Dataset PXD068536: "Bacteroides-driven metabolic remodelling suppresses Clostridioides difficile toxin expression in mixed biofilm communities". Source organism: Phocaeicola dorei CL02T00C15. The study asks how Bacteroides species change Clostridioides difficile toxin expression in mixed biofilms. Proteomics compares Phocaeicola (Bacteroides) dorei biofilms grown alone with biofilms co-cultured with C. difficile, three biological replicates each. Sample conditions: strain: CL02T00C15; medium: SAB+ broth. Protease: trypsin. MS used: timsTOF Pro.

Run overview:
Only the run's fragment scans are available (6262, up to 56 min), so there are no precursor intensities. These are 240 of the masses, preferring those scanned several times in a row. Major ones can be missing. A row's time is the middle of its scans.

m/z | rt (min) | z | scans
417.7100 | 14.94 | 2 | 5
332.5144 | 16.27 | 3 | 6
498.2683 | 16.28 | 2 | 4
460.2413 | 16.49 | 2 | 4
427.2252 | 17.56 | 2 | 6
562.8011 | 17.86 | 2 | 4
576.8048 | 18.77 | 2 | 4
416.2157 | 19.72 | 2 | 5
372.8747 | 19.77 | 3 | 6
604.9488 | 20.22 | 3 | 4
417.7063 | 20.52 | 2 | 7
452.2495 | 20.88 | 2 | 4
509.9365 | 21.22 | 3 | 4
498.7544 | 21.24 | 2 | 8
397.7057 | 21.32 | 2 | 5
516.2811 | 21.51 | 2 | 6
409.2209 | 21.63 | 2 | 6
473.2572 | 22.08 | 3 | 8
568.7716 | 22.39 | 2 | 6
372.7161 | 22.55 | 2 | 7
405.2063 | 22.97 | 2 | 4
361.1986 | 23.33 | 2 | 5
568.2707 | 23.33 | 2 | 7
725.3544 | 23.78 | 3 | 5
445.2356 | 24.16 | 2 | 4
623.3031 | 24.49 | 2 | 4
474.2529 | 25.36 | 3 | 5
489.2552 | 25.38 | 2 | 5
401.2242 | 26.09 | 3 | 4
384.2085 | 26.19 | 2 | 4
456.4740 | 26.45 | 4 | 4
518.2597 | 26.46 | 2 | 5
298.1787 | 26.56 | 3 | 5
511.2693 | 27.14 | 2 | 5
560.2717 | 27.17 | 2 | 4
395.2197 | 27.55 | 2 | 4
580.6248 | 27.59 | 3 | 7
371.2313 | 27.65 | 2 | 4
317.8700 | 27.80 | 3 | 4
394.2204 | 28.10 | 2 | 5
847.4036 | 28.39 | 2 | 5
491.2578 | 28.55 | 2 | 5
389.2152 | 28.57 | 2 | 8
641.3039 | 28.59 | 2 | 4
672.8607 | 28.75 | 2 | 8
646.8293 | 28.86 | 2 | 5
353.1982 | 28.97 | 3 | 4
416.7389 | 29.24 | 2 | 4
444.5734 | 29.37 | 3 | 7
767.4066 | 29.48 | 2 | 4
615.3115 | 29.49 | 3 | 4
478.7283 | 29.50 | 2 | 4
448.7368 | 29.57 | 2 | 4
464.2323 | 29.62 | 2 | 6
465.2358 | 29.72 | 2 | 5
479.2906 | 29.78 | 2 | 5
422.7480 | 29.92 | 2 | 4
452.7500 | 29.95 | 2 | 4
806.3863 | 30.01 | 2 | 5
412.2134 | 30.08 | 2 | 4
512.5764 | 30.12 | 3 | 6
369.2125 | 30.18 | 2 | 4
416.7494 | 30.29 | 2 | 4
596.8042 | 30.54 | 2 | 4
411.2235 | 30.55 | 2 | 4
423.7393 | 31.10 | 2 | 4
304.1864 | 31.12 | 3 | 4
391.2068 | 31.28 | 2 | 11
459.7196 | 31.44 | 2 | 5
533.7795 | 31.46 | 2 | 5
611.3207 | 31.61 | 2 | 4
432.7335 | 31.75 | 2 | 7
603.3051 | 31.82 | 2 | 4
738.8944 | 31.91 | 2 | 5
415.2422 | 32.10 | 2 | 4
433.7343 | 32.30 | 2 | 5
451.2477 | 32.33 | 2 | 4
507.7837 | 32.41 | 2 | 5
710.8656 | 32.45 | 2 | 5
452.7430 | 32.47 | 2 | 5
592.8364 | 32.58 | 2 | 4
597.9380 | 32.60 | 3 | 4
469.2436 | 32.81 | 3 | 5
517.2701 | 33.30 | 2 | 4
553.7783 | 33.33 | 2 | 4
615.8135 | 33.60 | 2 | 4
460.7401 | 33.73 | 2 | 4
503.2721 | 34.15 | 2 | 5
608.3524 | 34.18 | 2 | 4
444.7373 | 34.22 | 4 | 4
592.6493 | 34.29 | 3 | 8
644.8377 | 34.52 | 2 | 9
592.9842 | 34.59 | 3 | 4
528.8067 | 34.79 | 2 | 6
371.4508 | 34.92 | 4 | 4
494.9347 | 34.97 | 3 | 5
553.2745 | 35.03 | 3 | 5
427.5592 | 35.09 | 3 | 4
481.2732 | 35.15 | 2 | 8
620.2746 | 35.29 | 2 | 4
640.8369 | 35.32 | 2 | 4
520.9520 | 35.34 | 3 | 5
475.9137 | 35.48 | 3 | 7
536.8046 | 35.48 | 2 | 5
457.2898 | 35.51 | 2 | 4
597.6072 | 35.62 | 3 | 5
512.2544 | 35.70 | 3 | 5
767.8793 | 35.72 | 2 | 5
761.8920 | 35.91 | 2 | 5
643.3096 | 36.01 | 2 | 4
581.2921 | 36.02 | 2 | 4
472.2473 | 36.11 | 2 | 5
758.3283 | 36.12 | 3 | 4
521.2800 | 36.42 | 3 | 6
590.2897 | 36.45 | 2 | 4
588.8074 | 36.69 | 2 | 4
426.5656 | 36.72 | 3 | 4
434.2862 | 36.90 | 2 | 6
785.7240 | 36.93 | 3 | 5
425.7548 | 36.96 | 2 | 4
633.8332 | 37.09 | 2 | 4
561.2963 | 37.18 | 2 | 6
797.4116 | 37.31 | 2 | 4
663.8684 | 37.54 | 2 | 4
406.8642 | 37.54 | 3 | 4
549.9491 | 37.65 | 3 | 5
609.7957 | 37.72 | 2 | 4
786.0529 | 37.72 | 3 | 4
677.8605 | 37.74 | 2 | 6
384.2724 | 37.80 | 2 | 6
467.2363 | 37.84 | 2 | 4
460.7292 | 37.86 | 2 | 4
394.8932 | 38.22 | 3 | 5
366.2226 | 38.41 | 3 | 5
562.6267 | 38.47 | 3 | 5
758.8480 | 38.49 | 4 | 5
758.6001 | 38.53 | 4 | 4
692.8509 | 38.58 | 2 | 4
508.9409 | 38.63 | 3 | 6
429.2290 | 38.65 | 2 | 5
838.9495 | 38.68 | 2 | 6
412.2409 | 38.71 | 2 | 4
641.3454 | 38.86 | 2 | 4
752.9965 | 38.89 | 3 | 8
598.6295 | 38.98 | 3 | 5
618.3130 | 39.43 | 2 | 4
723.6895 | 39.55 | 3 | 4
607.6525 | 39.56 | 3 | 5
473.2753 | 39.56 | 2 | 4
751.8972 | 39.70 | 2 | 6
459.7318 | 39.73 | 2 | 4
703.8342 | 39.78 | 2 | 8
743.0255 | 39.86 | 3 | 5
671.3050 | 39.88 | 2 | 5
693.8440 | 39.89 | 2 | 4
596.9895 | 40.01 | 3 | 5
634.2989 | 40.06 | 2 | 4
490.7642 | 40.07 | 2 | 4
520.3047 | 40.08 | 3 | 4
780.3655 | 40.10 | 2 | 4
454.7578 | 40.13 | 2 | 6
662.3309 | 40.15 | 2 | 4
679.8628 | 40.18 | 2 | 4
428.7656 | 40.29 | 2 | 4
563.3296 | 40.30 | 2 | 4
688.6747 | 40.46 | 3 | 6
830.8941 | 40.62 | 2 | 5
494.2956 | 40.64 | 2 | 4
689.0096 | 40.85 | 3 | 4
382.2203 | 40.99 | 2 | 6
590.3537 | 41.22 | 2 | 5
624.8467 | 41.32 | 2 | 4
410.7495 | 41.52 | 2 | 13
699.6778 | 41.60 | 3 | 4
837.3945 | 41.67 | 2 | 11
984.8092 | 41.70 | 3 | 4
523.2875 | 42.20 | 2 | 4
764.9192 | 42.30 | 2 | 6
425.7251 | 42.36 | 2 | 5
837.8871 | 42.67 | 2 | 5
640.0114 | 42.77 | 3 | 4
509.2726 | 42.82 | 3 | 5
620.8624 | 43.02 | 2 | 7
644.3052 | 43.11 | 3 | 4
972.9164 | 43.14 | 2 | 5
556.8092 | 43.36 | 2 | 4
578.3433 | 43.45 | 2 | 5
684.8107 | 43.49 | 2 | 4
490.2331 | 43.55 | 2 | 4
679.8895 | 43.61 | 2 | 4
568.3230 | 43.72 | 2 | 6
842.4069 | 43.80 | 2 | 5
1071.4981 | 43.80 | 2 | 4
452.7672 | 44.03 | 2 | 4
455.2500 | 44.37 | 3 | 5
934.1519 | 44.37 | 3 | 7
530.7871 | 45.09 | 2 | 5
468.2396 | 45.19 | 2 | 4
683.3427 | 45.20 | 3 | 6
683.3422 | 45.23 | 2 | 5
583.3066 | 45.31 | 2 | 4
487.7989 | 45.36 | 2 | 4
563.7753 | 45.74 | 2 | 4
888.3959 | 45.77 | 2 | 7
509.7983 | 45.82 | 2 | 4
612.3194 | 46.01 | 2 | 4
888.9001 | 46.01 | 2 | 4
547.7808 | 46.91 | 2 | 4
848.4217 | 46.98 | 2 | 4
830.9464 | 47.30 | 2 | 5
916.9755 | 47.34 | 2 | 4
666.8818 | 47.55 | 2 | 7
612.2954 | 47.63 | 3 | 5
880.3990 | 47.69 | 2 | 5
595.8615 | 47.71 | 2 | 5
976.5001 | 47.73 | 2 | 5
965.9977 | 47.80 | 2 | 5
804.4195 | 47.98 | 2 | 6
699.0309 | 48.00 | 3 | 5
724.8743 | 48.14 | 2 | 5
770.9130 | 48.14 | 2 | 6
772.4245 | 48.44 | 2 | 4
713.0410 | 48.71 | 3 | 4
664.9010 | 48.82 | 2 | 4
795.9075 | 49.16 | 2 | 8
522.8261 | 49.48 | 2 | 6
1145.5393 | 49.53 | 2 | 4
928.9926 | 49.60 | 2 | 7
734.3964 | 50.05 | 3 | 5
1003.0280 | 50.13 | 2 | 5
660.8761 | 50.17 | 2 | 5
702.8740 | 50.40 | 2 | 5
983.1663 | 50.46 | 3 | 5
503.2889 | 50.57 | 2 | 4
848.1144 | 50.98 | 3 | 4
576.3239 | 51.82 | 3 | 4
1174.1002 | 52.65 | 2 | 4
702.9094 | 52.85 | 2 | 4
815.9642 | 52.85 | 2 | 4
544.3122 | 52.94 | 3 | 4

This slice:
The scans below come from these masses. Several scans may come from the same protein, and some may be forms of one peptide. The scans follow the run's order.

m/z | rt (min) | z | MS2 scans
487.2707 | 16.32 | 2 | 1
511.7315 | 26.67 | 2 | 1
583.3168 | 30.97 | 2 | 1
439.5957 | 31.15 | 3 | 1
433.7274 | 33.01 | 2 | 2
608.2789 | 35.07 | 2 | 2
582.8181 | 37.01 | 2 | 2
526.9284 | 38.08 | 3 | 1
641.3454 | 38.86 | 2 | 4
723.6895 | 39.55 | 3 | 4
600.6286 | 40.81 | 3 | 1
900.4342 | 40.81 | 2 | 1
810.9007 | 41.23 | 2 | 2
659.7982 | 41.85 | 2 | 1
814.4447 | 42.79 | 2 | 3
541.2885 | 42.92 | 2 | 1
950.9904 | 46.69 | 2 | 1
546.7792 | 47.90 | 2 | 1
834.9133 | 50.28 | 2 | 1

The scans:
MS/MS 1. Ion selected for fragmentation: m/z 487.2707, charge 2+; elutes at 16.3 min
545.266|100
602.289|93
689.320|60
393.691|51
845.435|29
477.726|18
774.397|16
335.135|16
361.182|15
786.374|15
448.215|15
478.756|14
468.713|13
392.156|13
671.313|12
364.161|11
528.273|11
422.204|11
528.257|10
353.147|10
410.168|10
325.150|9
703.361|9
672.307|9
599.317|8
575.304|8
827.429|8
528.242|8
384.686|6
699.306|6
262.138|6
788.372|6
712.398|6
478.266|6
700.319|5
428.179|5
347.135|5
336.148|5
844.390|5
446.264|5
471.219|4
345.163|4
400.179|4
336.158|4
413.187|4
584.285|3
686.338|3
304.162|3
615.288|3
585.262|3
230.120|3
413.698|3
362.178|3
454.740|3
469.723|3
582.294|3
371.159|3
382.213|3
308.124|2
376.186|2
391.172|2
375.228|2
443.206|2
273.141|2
Best match: KAAQEALDK, 99%
Annotation: y8 (845.44), y7 (774.40), precursor-NH3++ (478.76), b5 (528.27), y6 (703.36), b6 (599.32), y5 (575.30), b8 (827.43), y2 (262.14), b7 (712.40), precursor-H2O++ (478.27), y4 (446.26), y6-NH3 (686.34), b6-NH3 (582.29), b4-NH3 (382.21), y3 (375.23)

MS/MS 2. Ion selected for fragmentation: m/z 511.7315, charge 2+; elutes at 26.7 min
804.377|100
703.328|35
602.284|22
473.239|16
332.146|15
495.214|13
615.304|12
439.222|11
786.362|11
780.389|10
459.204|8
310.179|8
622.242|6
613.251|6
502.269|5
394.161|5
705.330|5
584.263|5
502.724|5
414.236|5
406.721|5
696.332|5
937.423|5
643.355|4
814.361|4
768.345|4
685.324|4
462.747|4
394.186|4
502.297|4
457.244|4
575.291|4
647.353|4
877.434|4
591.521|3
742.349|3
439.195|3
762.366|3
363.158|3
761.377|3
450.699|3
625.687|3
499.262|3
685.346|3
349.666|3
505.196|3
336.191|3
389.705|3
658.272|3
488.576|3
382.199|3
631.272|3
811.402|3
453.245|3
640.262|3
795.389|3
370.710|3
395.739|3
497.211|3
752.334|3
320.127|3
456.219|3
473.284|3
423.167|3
Best match: SMTTEYYK, 99%
Annotation: y6 (804.38), y5 (703.33), y4 (602.28), y3 (473.24), TTE internal (332.15), y6-H2O (786.36), y7-H2O++ (459.20), y2 (310.18), TEY internal (394.16), precursor-H2O++ (502.72), y5-H2O (685.32), b3 (320.13)

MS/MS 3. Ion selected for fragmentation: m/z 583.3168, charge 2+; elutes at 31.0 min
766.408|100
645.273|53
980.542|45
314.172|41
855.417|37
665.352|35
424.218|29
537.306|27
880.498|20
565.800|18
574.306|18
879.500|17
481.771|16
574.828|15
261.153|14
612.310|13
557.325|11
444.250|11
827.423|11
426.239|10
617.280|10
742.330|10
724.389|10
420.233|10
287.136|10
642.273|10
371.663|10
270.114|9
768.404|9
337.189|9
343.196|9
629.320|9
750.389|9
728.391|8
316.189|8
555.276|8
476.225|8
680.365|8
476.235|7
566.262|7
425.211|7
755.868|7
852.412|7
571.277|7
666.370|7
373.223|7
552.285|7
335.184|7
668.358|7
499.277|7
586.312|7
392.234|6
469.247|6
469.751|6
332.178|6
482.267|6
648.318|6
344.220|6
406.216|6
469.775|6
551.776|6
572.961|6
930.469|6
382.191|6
Best match: GQTLTQIYNK, 99%
Annotation: y6 (766.41), y8 (980.54), y5 (665.35), y3 (424.22), y4 (537.31), precursor-H2O++ (574.31), y7 (879.50), y8-H2O++ (481.77), y2 (261.15), b6-NH3 (612.31), b7-H2O (724.39), b3 (287.14), QTL internal (343.20), b6 (629.32), TLT internal (316.19), y8-NH3++ (482.27)

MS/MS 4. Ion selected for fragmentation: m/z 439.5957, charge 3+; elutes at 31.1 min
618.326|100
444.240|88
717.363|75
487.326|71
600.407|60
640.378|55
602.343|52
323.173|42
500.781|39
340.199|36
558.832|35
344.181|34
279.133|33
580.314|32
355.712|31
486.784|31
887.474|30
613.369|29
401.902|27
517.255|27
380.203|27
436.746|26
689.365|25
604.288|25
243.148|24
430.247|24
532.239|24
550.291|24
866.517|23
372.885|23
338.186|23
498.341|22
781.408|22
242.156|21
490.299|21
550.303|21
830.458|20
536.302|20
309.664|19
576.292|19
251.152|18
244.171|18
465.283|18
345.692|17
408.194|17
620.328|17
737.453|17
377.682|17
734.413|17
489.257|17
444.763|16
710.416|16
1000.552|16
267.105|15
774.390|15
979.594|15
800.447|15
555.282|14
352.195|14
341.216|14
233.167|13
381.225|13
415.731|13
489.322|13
Best match: ISHIEHLGIAVK, 99%
Annotation: b8++ (444.24), b6 (717.36), y5 (487.33), y6 (600.41), y11++ (602.34), b9++ (500.78), y10++ (558.83), b5 (580.31), b8 (887.47), y11+++ (401.90), HIEH internal (517.26), y8 (866.52), b3 (338.19), y9++ (490.30), b7 (830.46), b10++ (536.30), y7 (737.45), b9 (1000.55), y9 (979.59), GIAV internal (341.22), b7++ (415.73)

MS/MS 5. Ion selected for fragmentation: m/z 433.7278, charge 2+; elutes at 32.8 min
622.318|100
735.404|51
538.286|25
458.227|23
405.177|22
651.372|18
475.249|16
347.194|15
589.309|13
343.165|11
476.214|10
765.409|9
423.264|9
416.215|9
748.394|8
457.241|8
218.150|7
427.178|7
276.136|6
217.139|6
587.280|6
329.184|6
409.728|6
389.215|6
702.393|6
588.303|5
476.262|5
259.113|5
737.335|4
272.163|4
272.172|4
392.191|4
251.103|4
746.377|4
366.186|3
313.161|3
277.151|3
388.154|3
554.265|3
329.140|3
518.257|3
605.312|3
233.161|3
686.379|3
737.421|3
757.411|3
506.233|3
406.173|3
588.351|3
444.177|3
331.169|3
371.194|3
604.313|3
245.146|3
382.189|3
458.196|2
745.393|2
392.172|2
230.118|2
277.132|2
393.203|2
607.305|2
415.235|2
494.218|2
Best match: MLFQEAK, 99%
Annotation: y5 (622.32), y6 (735.40), y4-NH3 (458.23), FQE internal (405.18), y4 (475.25), y3 (347.19), FQEA internal (476.21), y4-H2O (457.24), y2 (218.15), FQ internal (276.14), a2 (217.14), y3-H2O (329.18), LFQ internal (389.22), LFQE internal (518.26), y5-H2O (604.31)

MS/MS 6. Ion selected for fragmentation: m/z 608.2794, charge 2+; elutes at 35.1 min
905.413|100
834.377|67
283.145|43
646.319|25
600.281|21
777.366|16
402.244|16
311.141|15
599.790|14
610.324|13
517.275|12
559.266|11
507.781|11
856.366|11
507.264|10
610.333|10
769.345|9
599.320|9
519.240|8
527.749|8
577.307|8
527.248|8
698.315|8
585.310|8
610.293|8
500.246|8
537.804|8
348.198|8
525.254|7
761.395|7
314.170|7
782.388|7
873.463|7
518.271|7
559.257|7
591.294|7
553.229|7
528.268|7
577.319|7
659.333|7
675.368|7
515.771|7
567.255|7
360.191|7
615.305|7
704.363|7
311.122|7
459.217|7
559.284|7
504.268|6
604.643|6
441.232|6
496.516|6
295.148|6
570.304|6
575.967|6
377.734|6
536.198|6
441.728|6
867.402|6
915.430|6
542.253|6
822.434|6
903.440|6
Best match: YFAGMEDVQR, 99%
Annotation: y8 (905.41), y7 (834.38), a2 (283.15), y5 (646.32), y6 (777.37), y3 (402.24), b2 (311.14), y4 (517.28), y4-NH3 (500.25)

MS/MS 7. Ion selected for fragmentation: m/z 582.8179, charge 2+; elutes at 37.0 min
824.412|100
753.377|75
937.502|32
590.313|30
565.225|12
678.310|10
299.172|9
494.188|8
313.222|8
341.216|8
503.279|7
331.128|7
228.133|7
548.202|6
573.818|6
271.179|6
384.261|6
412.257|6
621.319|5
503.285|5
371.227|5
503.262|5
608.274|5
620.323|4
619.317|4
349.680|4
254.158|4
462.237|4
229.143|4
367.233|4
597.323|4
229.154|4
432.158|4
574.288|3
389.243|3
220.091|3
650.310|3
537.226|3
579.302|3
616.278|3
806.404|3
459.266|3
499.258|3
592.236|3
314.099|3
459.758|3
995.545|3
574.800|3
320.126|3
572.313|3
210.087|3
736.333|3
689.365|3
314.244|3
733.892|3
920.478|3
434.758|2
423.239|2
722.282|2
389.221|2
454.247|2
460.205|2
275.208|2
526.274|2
Best match: GGIIAYSNEIK, 99%
Annotation: y7 (824.41), y6 (753.38), y8 (937.50), y5 (590.31), YSNE internal (494.19), a4 (313.22), b4 (341.22), b3 (228.13), precursor-H2O++ (573.82), a5 (384.26), b5 (412.26), y4 (503.29), y3-H2O (371.23), y3 (389.24), y7-H2O (806.40), y5-H2O (572.31), y8-NH3 (920.48)

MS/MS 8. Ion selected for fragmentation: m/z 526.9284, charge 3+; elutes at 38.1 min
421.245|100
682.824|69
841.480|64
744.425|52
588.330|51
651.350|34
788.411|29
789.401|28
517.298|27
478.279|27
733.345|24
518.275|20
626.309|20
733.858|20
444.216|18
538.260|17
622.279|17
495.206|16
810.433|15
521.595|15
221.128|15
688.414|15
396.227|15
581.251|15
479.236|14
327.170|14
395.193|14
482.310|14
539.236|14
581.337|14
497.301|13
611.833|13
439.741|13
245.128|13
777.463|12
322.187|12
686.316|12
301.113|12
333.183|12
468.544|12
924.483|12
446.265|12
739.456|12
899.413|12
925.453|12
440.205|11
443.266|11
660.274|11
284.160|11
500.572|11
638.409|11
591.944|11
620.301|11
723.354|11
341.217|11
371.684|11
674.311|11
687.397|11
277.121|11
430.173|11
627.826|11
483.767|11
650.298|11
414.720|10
Best match: LTFEYHHLSEFR, 99%
Annotation: y10++ (682.82), y5 (651.35), y6 (788.41), y11++ (733.35), y4 (538.26), y2 (322.19), y7 (925.45), b10-H2O++ (620.30), y10-NH3++ (674.31)
Probable second peptide in the scan: VLPGVAAIKGE/2 at m/z 527.32, with y5 (517.30), y6 (588.33), y8 (744.43), y9 (841.48)

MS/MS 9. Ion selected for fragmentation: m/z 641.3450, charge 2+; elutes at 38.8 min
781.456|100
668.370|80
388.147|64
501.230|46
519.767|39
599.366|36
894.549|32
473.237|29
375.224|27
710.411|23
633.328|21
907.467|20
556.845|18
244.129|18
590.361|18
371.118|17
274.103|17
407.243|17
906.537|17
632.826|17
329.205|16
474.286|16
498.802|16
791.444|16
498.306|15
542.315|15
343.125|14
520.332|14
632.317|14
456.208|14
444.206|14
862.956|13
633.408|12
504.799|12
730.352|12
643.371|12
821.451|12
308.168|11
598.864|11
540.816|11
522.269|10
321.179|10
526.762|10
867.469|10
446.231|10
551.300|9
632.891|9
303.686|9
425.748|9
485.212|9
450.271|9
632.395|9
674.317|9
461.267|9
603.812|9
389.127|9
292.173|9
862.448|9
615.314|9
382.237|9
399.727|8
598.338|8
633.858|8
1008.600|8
Best match: SDANIIGHVLDK, 99%
Annotation: y7 (781.46), y6 (668.37), b4 (388.15), b5 (501.23), y8 (894.55), a5 (473.24), y3 (375.22), precursor-NH3++ isotope (633.33), b9 (907.47), y2-H2O (244.13), b4-NH3 (371.12), b3 (274.10), IGHV internal (407.24), precursor-NH3++ (632.83), y4 (474.29), y9++ (504.80), y9 (1008.60)

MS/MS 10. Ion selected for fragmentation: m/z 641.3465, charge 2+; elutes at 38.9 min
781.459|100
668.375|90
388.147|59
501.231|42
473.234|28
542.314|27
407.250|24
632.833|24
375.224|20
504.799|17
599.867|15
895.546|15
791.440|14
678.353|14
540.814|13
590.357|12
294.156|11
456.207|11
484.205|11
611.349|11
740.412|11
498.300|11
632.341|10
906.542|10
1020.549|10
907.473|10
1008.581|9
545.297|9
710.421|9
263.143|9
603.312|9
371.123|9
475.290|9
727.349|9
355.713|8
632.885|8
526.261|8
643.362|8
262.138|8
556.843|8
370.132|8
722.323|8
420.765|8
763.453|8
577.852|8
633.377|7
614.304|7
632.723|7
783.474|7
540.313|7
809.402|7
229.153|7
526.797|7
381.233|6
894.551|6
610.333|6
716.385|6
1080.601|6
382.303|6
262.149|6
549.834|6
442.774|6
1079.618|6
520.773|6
Same precursor as scan 9 and at about the same time. Recurring here: that scan's b5, b9, y3, y6, y7, y8, y9 and y9++.
Best match: SDANIIGHVLDK, 99%
Annotation: y7 (781.46), y6 (668.38), b4 (388.15), b5 (501.23), a5 (473.23), precursor-NH3++ (632.83), y3 (375.22), y9++ (504.80), GHV internal (294.16), b5-NH3 (484.21), y5 (611.35), precursor-H2O++ (632.34), b10 (1020.55), b9 (907.47), y9 (1008.58), b4-NH3 (371.12), y2 (262.14), b4-H2O (370.13), y7-H2O (763.45), b6 (614.30), y10++ (540.31), y8 (894.55), y10 (1079.62)

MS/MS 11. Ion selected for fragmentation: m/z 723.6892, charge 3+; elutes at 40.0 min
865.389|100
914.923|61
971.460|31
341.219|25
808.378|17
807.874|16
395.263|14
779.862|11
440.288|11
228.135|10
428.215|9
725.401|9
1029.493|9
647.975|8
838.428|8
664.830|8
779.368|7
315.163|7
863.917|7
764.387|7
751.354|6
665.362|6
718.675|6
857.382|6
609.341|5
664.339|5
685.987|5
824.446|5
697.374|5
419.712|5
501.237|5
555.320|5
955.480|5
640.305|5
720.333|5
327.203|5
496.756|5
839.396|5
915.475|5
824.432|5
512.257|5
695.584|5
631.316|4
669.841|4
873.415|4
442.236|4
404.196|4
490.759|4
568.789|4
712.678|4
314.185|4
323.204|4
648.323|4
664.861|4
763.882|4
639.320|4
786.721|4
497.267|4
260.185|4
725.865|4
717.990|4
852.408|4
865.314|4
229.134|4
Best match: no confident match

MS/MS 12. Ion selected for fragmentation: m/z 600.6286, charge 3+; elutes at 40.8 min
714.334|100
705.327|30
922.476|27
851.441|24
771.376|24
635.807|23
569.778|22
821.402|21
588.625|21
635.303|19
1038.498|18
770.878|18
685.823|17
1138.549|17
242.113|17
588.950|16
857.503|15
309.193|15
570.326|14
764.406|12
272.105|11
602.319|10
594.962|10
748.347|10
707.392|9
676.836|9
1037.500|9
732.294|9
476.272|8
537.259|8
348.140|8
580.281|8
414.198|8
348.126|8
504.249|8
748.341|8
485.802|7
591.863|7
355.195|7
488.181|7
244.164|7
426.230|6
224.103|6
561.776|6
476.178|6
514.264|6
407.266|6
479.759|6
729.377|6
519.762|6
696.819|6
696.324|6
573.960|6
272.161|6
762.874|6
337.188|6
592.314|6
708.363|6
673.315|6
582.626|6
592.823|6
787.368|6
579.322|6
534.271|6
Best match: GTTIGTMTDASGHYFLK, 99%
Annotation: y13++ (714.33), y13-H2O++ (705.33), y8 (922.48), y7 (851.44), y14++ isotope (771.38), y11++ isotope (635.81), y10++ (569.78), y15++ (821.40), y11++ (635.30), y14++ (770.88), y12++ (685.82), y10 (1138.55), b3-H2O (242.11), y4 (570.33), y6 (764.41), y5 (707.39), y9 (1037.50), b4-H2O (355.20), y7++ (426.23), y3 (407.27), TIG internal (272.16)

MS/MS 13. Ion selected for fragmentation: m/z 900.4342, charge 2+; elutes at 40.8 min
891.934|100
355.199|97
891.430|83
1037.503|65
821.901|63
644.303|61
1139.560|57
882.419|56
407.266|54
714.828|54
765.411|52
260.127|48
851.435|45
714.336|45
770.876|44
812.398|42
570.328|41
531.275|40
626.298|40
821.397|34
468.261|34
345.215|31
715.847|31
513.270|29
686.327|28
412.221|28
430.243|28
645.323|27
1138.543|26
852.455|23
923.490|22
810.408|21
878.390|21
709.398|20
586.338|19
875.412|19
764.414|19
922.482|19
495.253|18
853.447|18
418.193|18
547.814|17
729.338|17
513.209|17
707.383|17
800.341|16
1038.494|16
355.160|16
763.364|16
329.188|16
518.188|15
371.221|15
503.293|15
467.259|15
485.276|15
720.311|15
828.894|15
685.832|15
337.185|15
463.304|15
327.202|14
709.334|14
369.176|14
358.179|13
Same neutral mass as scan 12, in a different charge state and at about the same time. Recurring here: that scan's y7, y8, y9, y10, y12++, y13++, y14++ and y15++.
Best match: GTTIGTMTDASGHYFLK, 99%
Annotation: precursor-NH3++ (891.93), b4-H2O (355.20), precursor-H2O++ (891.43), y9 (1037.50), y15++ isotope (821.90), b7-H2O (644.30), y3 (407.27), b3 (260.13), y7 (851.44), y13++ (714.34), y14++ (770.88), y15-H2O++ (812.40), y4 (570.33), b6 (531.28), y11-H2O++ (626.30), y15++ (821.40), b6-H2O (513.27), b5-H2O (412.22), y10 (1138.54), b9 (878.39), y6 (764.41), y8 (922.48), y5 (707.38), b8 (763.36), y12++ (685.83)

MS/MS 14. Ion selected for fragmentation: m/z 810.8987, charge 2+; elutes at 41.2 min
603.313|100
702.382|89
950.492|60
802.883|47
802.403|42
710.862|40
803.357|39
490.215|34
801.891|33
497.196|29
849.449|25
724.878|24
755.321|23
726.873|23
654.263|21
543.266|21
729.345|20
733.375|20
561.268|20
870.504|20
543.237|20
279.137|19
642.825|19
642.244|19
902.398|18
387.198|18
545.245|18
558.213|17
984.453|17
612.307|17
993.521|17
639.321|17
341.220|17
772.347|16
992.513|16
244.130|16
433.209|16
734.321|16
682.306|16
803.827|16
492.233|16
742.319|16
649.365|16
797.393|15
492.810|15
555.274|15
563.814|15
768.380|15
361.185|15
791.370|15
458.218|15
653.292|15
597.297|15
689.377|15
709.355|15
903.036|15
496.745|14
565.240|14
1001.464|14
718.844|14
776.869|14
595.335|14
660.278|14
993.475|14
Best match: EAIDNQTFVLEADR, 99%
Annotation: y5 (603.31), y6 (702.38), y8 (950.49), y12++ (710.86), precursor-H2O++ (801.89), y7 (849.45), b7-NH3 (755.32), b5 (543.24), b8-NH3 (902.40), b7 (772.35), y3 (361.19), b6-H2O (653.29), b9-NH3 (1001.46)

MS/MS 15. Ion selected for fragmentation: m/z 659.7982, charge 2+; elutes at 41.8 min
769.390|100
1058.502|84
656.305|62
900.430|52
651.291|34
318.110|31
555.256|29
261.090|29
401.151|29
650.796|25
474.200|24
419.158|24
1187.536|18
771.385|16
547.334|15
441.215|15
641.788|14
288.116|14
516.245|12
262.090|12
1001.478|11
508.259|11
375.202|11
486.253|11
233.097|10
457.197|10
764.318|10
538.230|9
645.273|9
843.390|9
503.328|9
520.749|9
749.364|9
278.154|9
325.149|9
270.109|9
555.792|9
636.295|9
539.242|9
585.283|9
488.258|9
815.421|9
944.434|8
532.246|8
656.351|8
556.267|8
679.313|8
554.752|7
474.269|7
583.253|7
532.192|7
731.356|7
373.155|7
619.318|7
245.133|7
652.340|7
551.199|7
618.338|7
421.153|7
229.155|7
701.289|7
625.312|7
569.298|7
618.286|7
Best match: MEGTMLTNYMK, 99%
Annotation: y6 (769.39), y9 (1058.50), y5 (656.31), y7 (900.43), precursor-NH3++ (651.29), b3 (318.11), y4 (555.26), b2 (261.09), b4-H2O (401.15), precursor-H2O++ (650.80), b4 (419.16), y10 (1187.54), y3 (441.22), EGT internal (288.12), y8 (1001.48), a2 (233.10), b7 (764.32), y4-NH3 (538.23), b6-H2O (645.27), y9-H2O++ (520.75), y2 (278.15), EGT-H2O internal (270.11), b5-H2O (532.19), ML internal (245.13)

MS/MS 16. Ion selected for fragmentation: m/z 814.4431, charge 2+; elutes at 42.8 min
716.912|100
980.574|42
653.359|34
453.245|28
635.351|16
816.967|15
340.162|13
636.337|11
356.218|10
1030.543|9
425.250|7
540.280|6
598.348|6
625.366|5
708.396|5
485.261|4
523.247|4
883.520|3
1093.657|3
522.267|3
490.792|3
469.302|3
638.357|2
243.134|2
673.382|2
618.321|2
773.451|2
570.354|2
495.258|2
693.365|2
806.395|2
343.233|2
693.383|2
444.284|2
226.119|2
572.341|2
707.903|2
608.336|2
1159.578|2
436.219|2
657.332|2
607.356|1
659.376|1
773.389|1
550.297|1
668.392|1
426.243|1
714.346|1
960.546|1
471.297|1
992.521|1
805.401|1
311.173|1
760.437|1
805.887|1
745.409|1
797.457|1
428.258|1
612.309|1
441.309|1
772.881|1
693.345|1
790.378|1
Best match: IELLEPTSPESTIAK, 90%
Annotation: b3 (356.22), y10 (1030.54), b5 (598.35), b4 (469.30), b2 (243.13), a5 (570.35), y13++ (693.38), y11 (1159.58), y7 (745.41), a4 (441.31)

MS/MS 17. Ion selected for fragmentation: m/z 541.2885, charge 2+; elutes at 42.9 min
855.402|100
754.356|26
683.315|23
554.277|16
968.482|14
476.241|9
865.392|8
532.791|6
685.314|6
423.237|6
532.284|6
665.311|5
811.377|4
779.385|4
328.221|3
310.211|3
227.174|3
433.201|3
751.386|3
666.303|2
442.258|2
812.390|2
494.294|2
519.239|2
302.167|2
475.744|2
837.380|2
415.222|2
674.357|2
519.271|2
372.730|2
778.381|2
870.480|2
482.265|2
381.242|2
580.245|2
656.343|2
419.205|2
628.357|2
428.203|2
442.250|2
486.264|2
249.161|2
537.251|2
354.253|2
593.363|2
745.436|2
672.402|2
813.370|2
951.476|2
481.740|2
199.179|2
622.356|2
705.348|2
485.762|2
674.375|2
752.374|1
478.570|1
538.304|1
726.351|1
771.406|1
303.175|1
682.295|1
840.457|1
Best match: ILTAEMFTR, 99%
Annotation: y7 (855.40), y6 (754.36), y5 (683.32), y4 (554.28), y8 (968.48), y3 (423.24), precursor-H2O++ (532.28), y5-H2O (665.31), b3 (328.22), b3-H2O (310.21), b2 (227.17), y8-H2O++ (475.74), y7-H2O (837.38), y7++ (428.20), y4-NH3 (537.25), a2 (199.18)

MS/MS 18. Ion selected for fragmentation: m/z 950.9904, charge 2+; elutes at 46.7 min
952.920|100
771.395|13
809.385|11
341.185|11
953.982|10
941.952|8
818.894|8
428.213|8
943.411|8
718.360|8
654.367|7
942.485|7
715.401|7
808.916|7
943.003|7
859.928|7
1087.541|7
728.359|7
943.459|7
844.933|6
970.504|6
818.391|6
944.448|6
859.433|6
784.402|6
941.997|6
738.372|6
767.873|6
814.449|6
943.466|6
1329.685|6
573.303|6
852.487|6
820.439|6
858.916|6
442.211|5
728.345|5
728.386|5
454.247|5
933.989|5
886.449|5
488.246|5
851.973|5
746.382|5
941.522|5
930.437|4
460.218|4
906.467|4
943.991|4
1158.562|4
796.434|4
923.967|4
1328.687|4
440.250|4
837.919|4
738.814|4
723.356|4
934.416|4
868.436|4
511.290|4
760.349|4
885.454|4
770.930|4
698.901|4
Best match: AGMTVIGLATTNPEEQIR, 90%
Annotation: y6 (771.40), precursor-NH3++ (942.49), y9 (1087.54), precursor-H2O++ (942.00), b9 (814.45), y12 isotope (1329.69), b6 (573.30), b5-H2O (442.21), b5 (460.22), y17-H2O++ (906.47), y10 (1158.56), b9-H2O (796.43), y12 (1328.69), y7 (885.45), y14++ (770.93)

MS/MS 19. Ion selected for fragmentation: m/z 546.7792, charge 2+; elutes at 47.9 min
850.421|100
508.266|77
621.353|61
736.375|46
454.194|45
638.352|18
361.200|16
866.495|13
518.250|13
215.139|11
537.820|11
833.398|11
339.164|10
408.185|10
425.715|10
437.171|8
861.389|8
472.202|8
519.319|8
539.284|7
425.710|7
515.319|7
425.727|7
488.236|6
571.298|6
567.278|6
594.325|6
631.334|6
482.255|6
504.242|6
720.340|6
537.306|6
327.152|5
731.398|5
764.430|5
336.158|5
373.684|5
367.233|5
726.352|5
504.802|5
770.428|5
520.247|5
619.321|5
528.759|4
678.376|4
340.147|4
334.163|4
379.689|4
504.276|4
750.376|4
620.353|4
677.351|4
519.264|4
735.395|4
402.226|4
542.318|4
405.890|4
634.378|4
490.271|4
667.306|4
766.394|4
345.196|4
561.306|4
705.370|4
Best match: EINDLFWR, 99%
Annotation: y6 (850.42), y3 (508.27), y4 (621.35), y5 (736.38), b4-H2O (454.19), y2 (361.20), a2 (215.14), y6-NH3 (833.40), b3-H2O (339.16), y6++ (425.72), b4 (472.20), b5-H2O (567.28), y7++ (482.26), b3-NH3 (340.15)

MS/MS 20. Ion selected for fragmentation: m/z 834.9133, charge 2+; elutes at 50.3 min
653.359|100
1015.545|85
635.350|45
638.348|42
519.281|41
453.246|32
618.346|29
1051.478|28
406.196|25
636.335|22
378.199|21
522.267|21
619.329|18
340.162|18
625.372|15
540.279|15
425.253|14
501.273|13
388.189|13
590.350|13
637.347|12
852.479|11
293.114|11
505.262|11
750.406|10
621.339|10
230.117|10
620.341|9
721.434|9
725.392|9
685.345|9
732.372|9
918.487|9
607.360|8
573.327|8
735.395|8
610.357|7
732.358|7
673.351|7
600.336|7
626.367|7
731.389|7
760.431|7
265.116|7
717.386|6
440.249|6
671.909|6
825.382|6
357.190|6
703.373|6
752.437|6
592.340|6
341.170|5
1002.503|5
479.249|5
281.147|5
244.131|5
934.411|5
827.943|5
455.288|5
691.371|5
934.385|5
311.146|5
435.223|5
Best match: EYILVPEMTVTMDK, 90%
Annotation: b4 (519.28), b5 (618.35), y9 (1051.48), b3 (406.20), a3 (378.20), b4-H2O (501.27), b3-H2O (388.19), a5 (590.35), b2 (293.11), b5-H2O (600.34), a2 (265.12), y7 (825.38), y2-H2O (244.13)

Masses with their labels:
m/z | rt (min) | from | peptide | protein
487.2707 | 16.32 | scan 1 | KAAQEALDK | DUF4251 domain-containing protein (A0A5C6LI84)
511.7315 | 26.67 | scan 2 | SMTTEYYK | DUF3836 domain-containing protein (A0A5C6K1L8)
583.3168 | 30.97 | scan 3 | GQTLTQIYNK | Phosphatase (A0A076J8V9)
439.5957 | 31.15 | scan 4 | ISHIEHLGIAVK | mce
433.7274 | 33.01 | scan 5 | MLFQEAK | DUF4251 domain-containing protein (A0A5C6LI84)
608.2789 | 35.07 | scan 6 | YFAGMEDVQR | Phosphatase (A0A076J8V9)
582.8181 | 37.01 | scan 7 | GGIIAYSNEIK | CinA family protein (A0AAX2R3Y8)
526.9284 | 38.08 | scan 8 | LTFEYHHLSEFR | TonB-dependent receptor (A0A4R4GGS4)
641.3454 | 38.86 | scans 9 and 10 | SDANIIGHVLDK | TonB-dependent receptor (A0A4R4GGS4)
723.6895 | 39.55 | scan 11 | no label | -
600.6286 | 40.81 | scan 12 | GTTIGTMTDASGHYFLK | TonB-dependent receptor (A0A4R4GGS4)
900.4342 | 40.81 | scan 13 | GTTIGTMTDASGHYFLK | TonB-dependent receptor (A0A4R4GGS4)
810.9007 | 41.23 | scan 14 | EAIDNQTFVLEADR | DUF4251 domain-containing protein (A0A5C6LI84)
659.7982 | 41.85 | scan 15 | MEGTMLTNYMK | DUF3836 domain-containing protein (A0A5C6K1L8)
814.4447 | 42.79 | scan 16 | IELLEPTSPESTIAK | mce
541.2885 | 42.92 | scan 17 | ILTAEMFTR | Phosphatase (A0A076J8V9)
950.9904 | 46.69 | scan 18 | AGMTVIGLATTNPEEQIR | Phosphatase (A0A076J8V9)
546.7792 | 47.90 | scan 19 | EINDLFWR | CinA family protein (A0AAX2R3Y8)
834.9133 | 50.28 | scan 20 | EYILVPEMTVTMDK | DUF3836 domain-containing protein (A0A5C6K1L8)

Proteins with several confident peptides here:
- Scans 1, 5 and 14: 3 peptides of DUF4251 domain-containing protein (FSA04_00540, A0A5C6LI84). These scans cover residues 34-63 of its 185 residues.
- Scans 2, 15 and 20: 3 peptides of DUF3836 domain-containing protein (FSA04_02825, A0A5C6K1L8). These scans cover residues 51-61, 101-108 and 115-128 of its 128 residues.
- Scans 3, 6, 17 and 18: 4 peptides of Phosphatase (CE91St7_31910, A0A076J8V9). These scans cover residues 48-67, 130-138 and 176-193 of its 216 residues.
- Scans 4 and 16: 2 peptides of Methylmalonyl-CoA epimerase (mce, A0A076ING3). These scans cover residues 3-14 and 54-68 of its 137 residues.
- Scans 7 and 19: 2 peptides of CinA family protein (E1J06_10535, A0AAX2R3Y8). These scans cover residues 11-18 and 50-60 of its 166 residues.
- Scans 8, 9, 10, 12 and 13: 3 peptides of TonB-dependent receptor (E1I98_05735, A0A4R4GGS4). These scans cover residues 29-40, 55-71 and 326-337 of its 767 residues.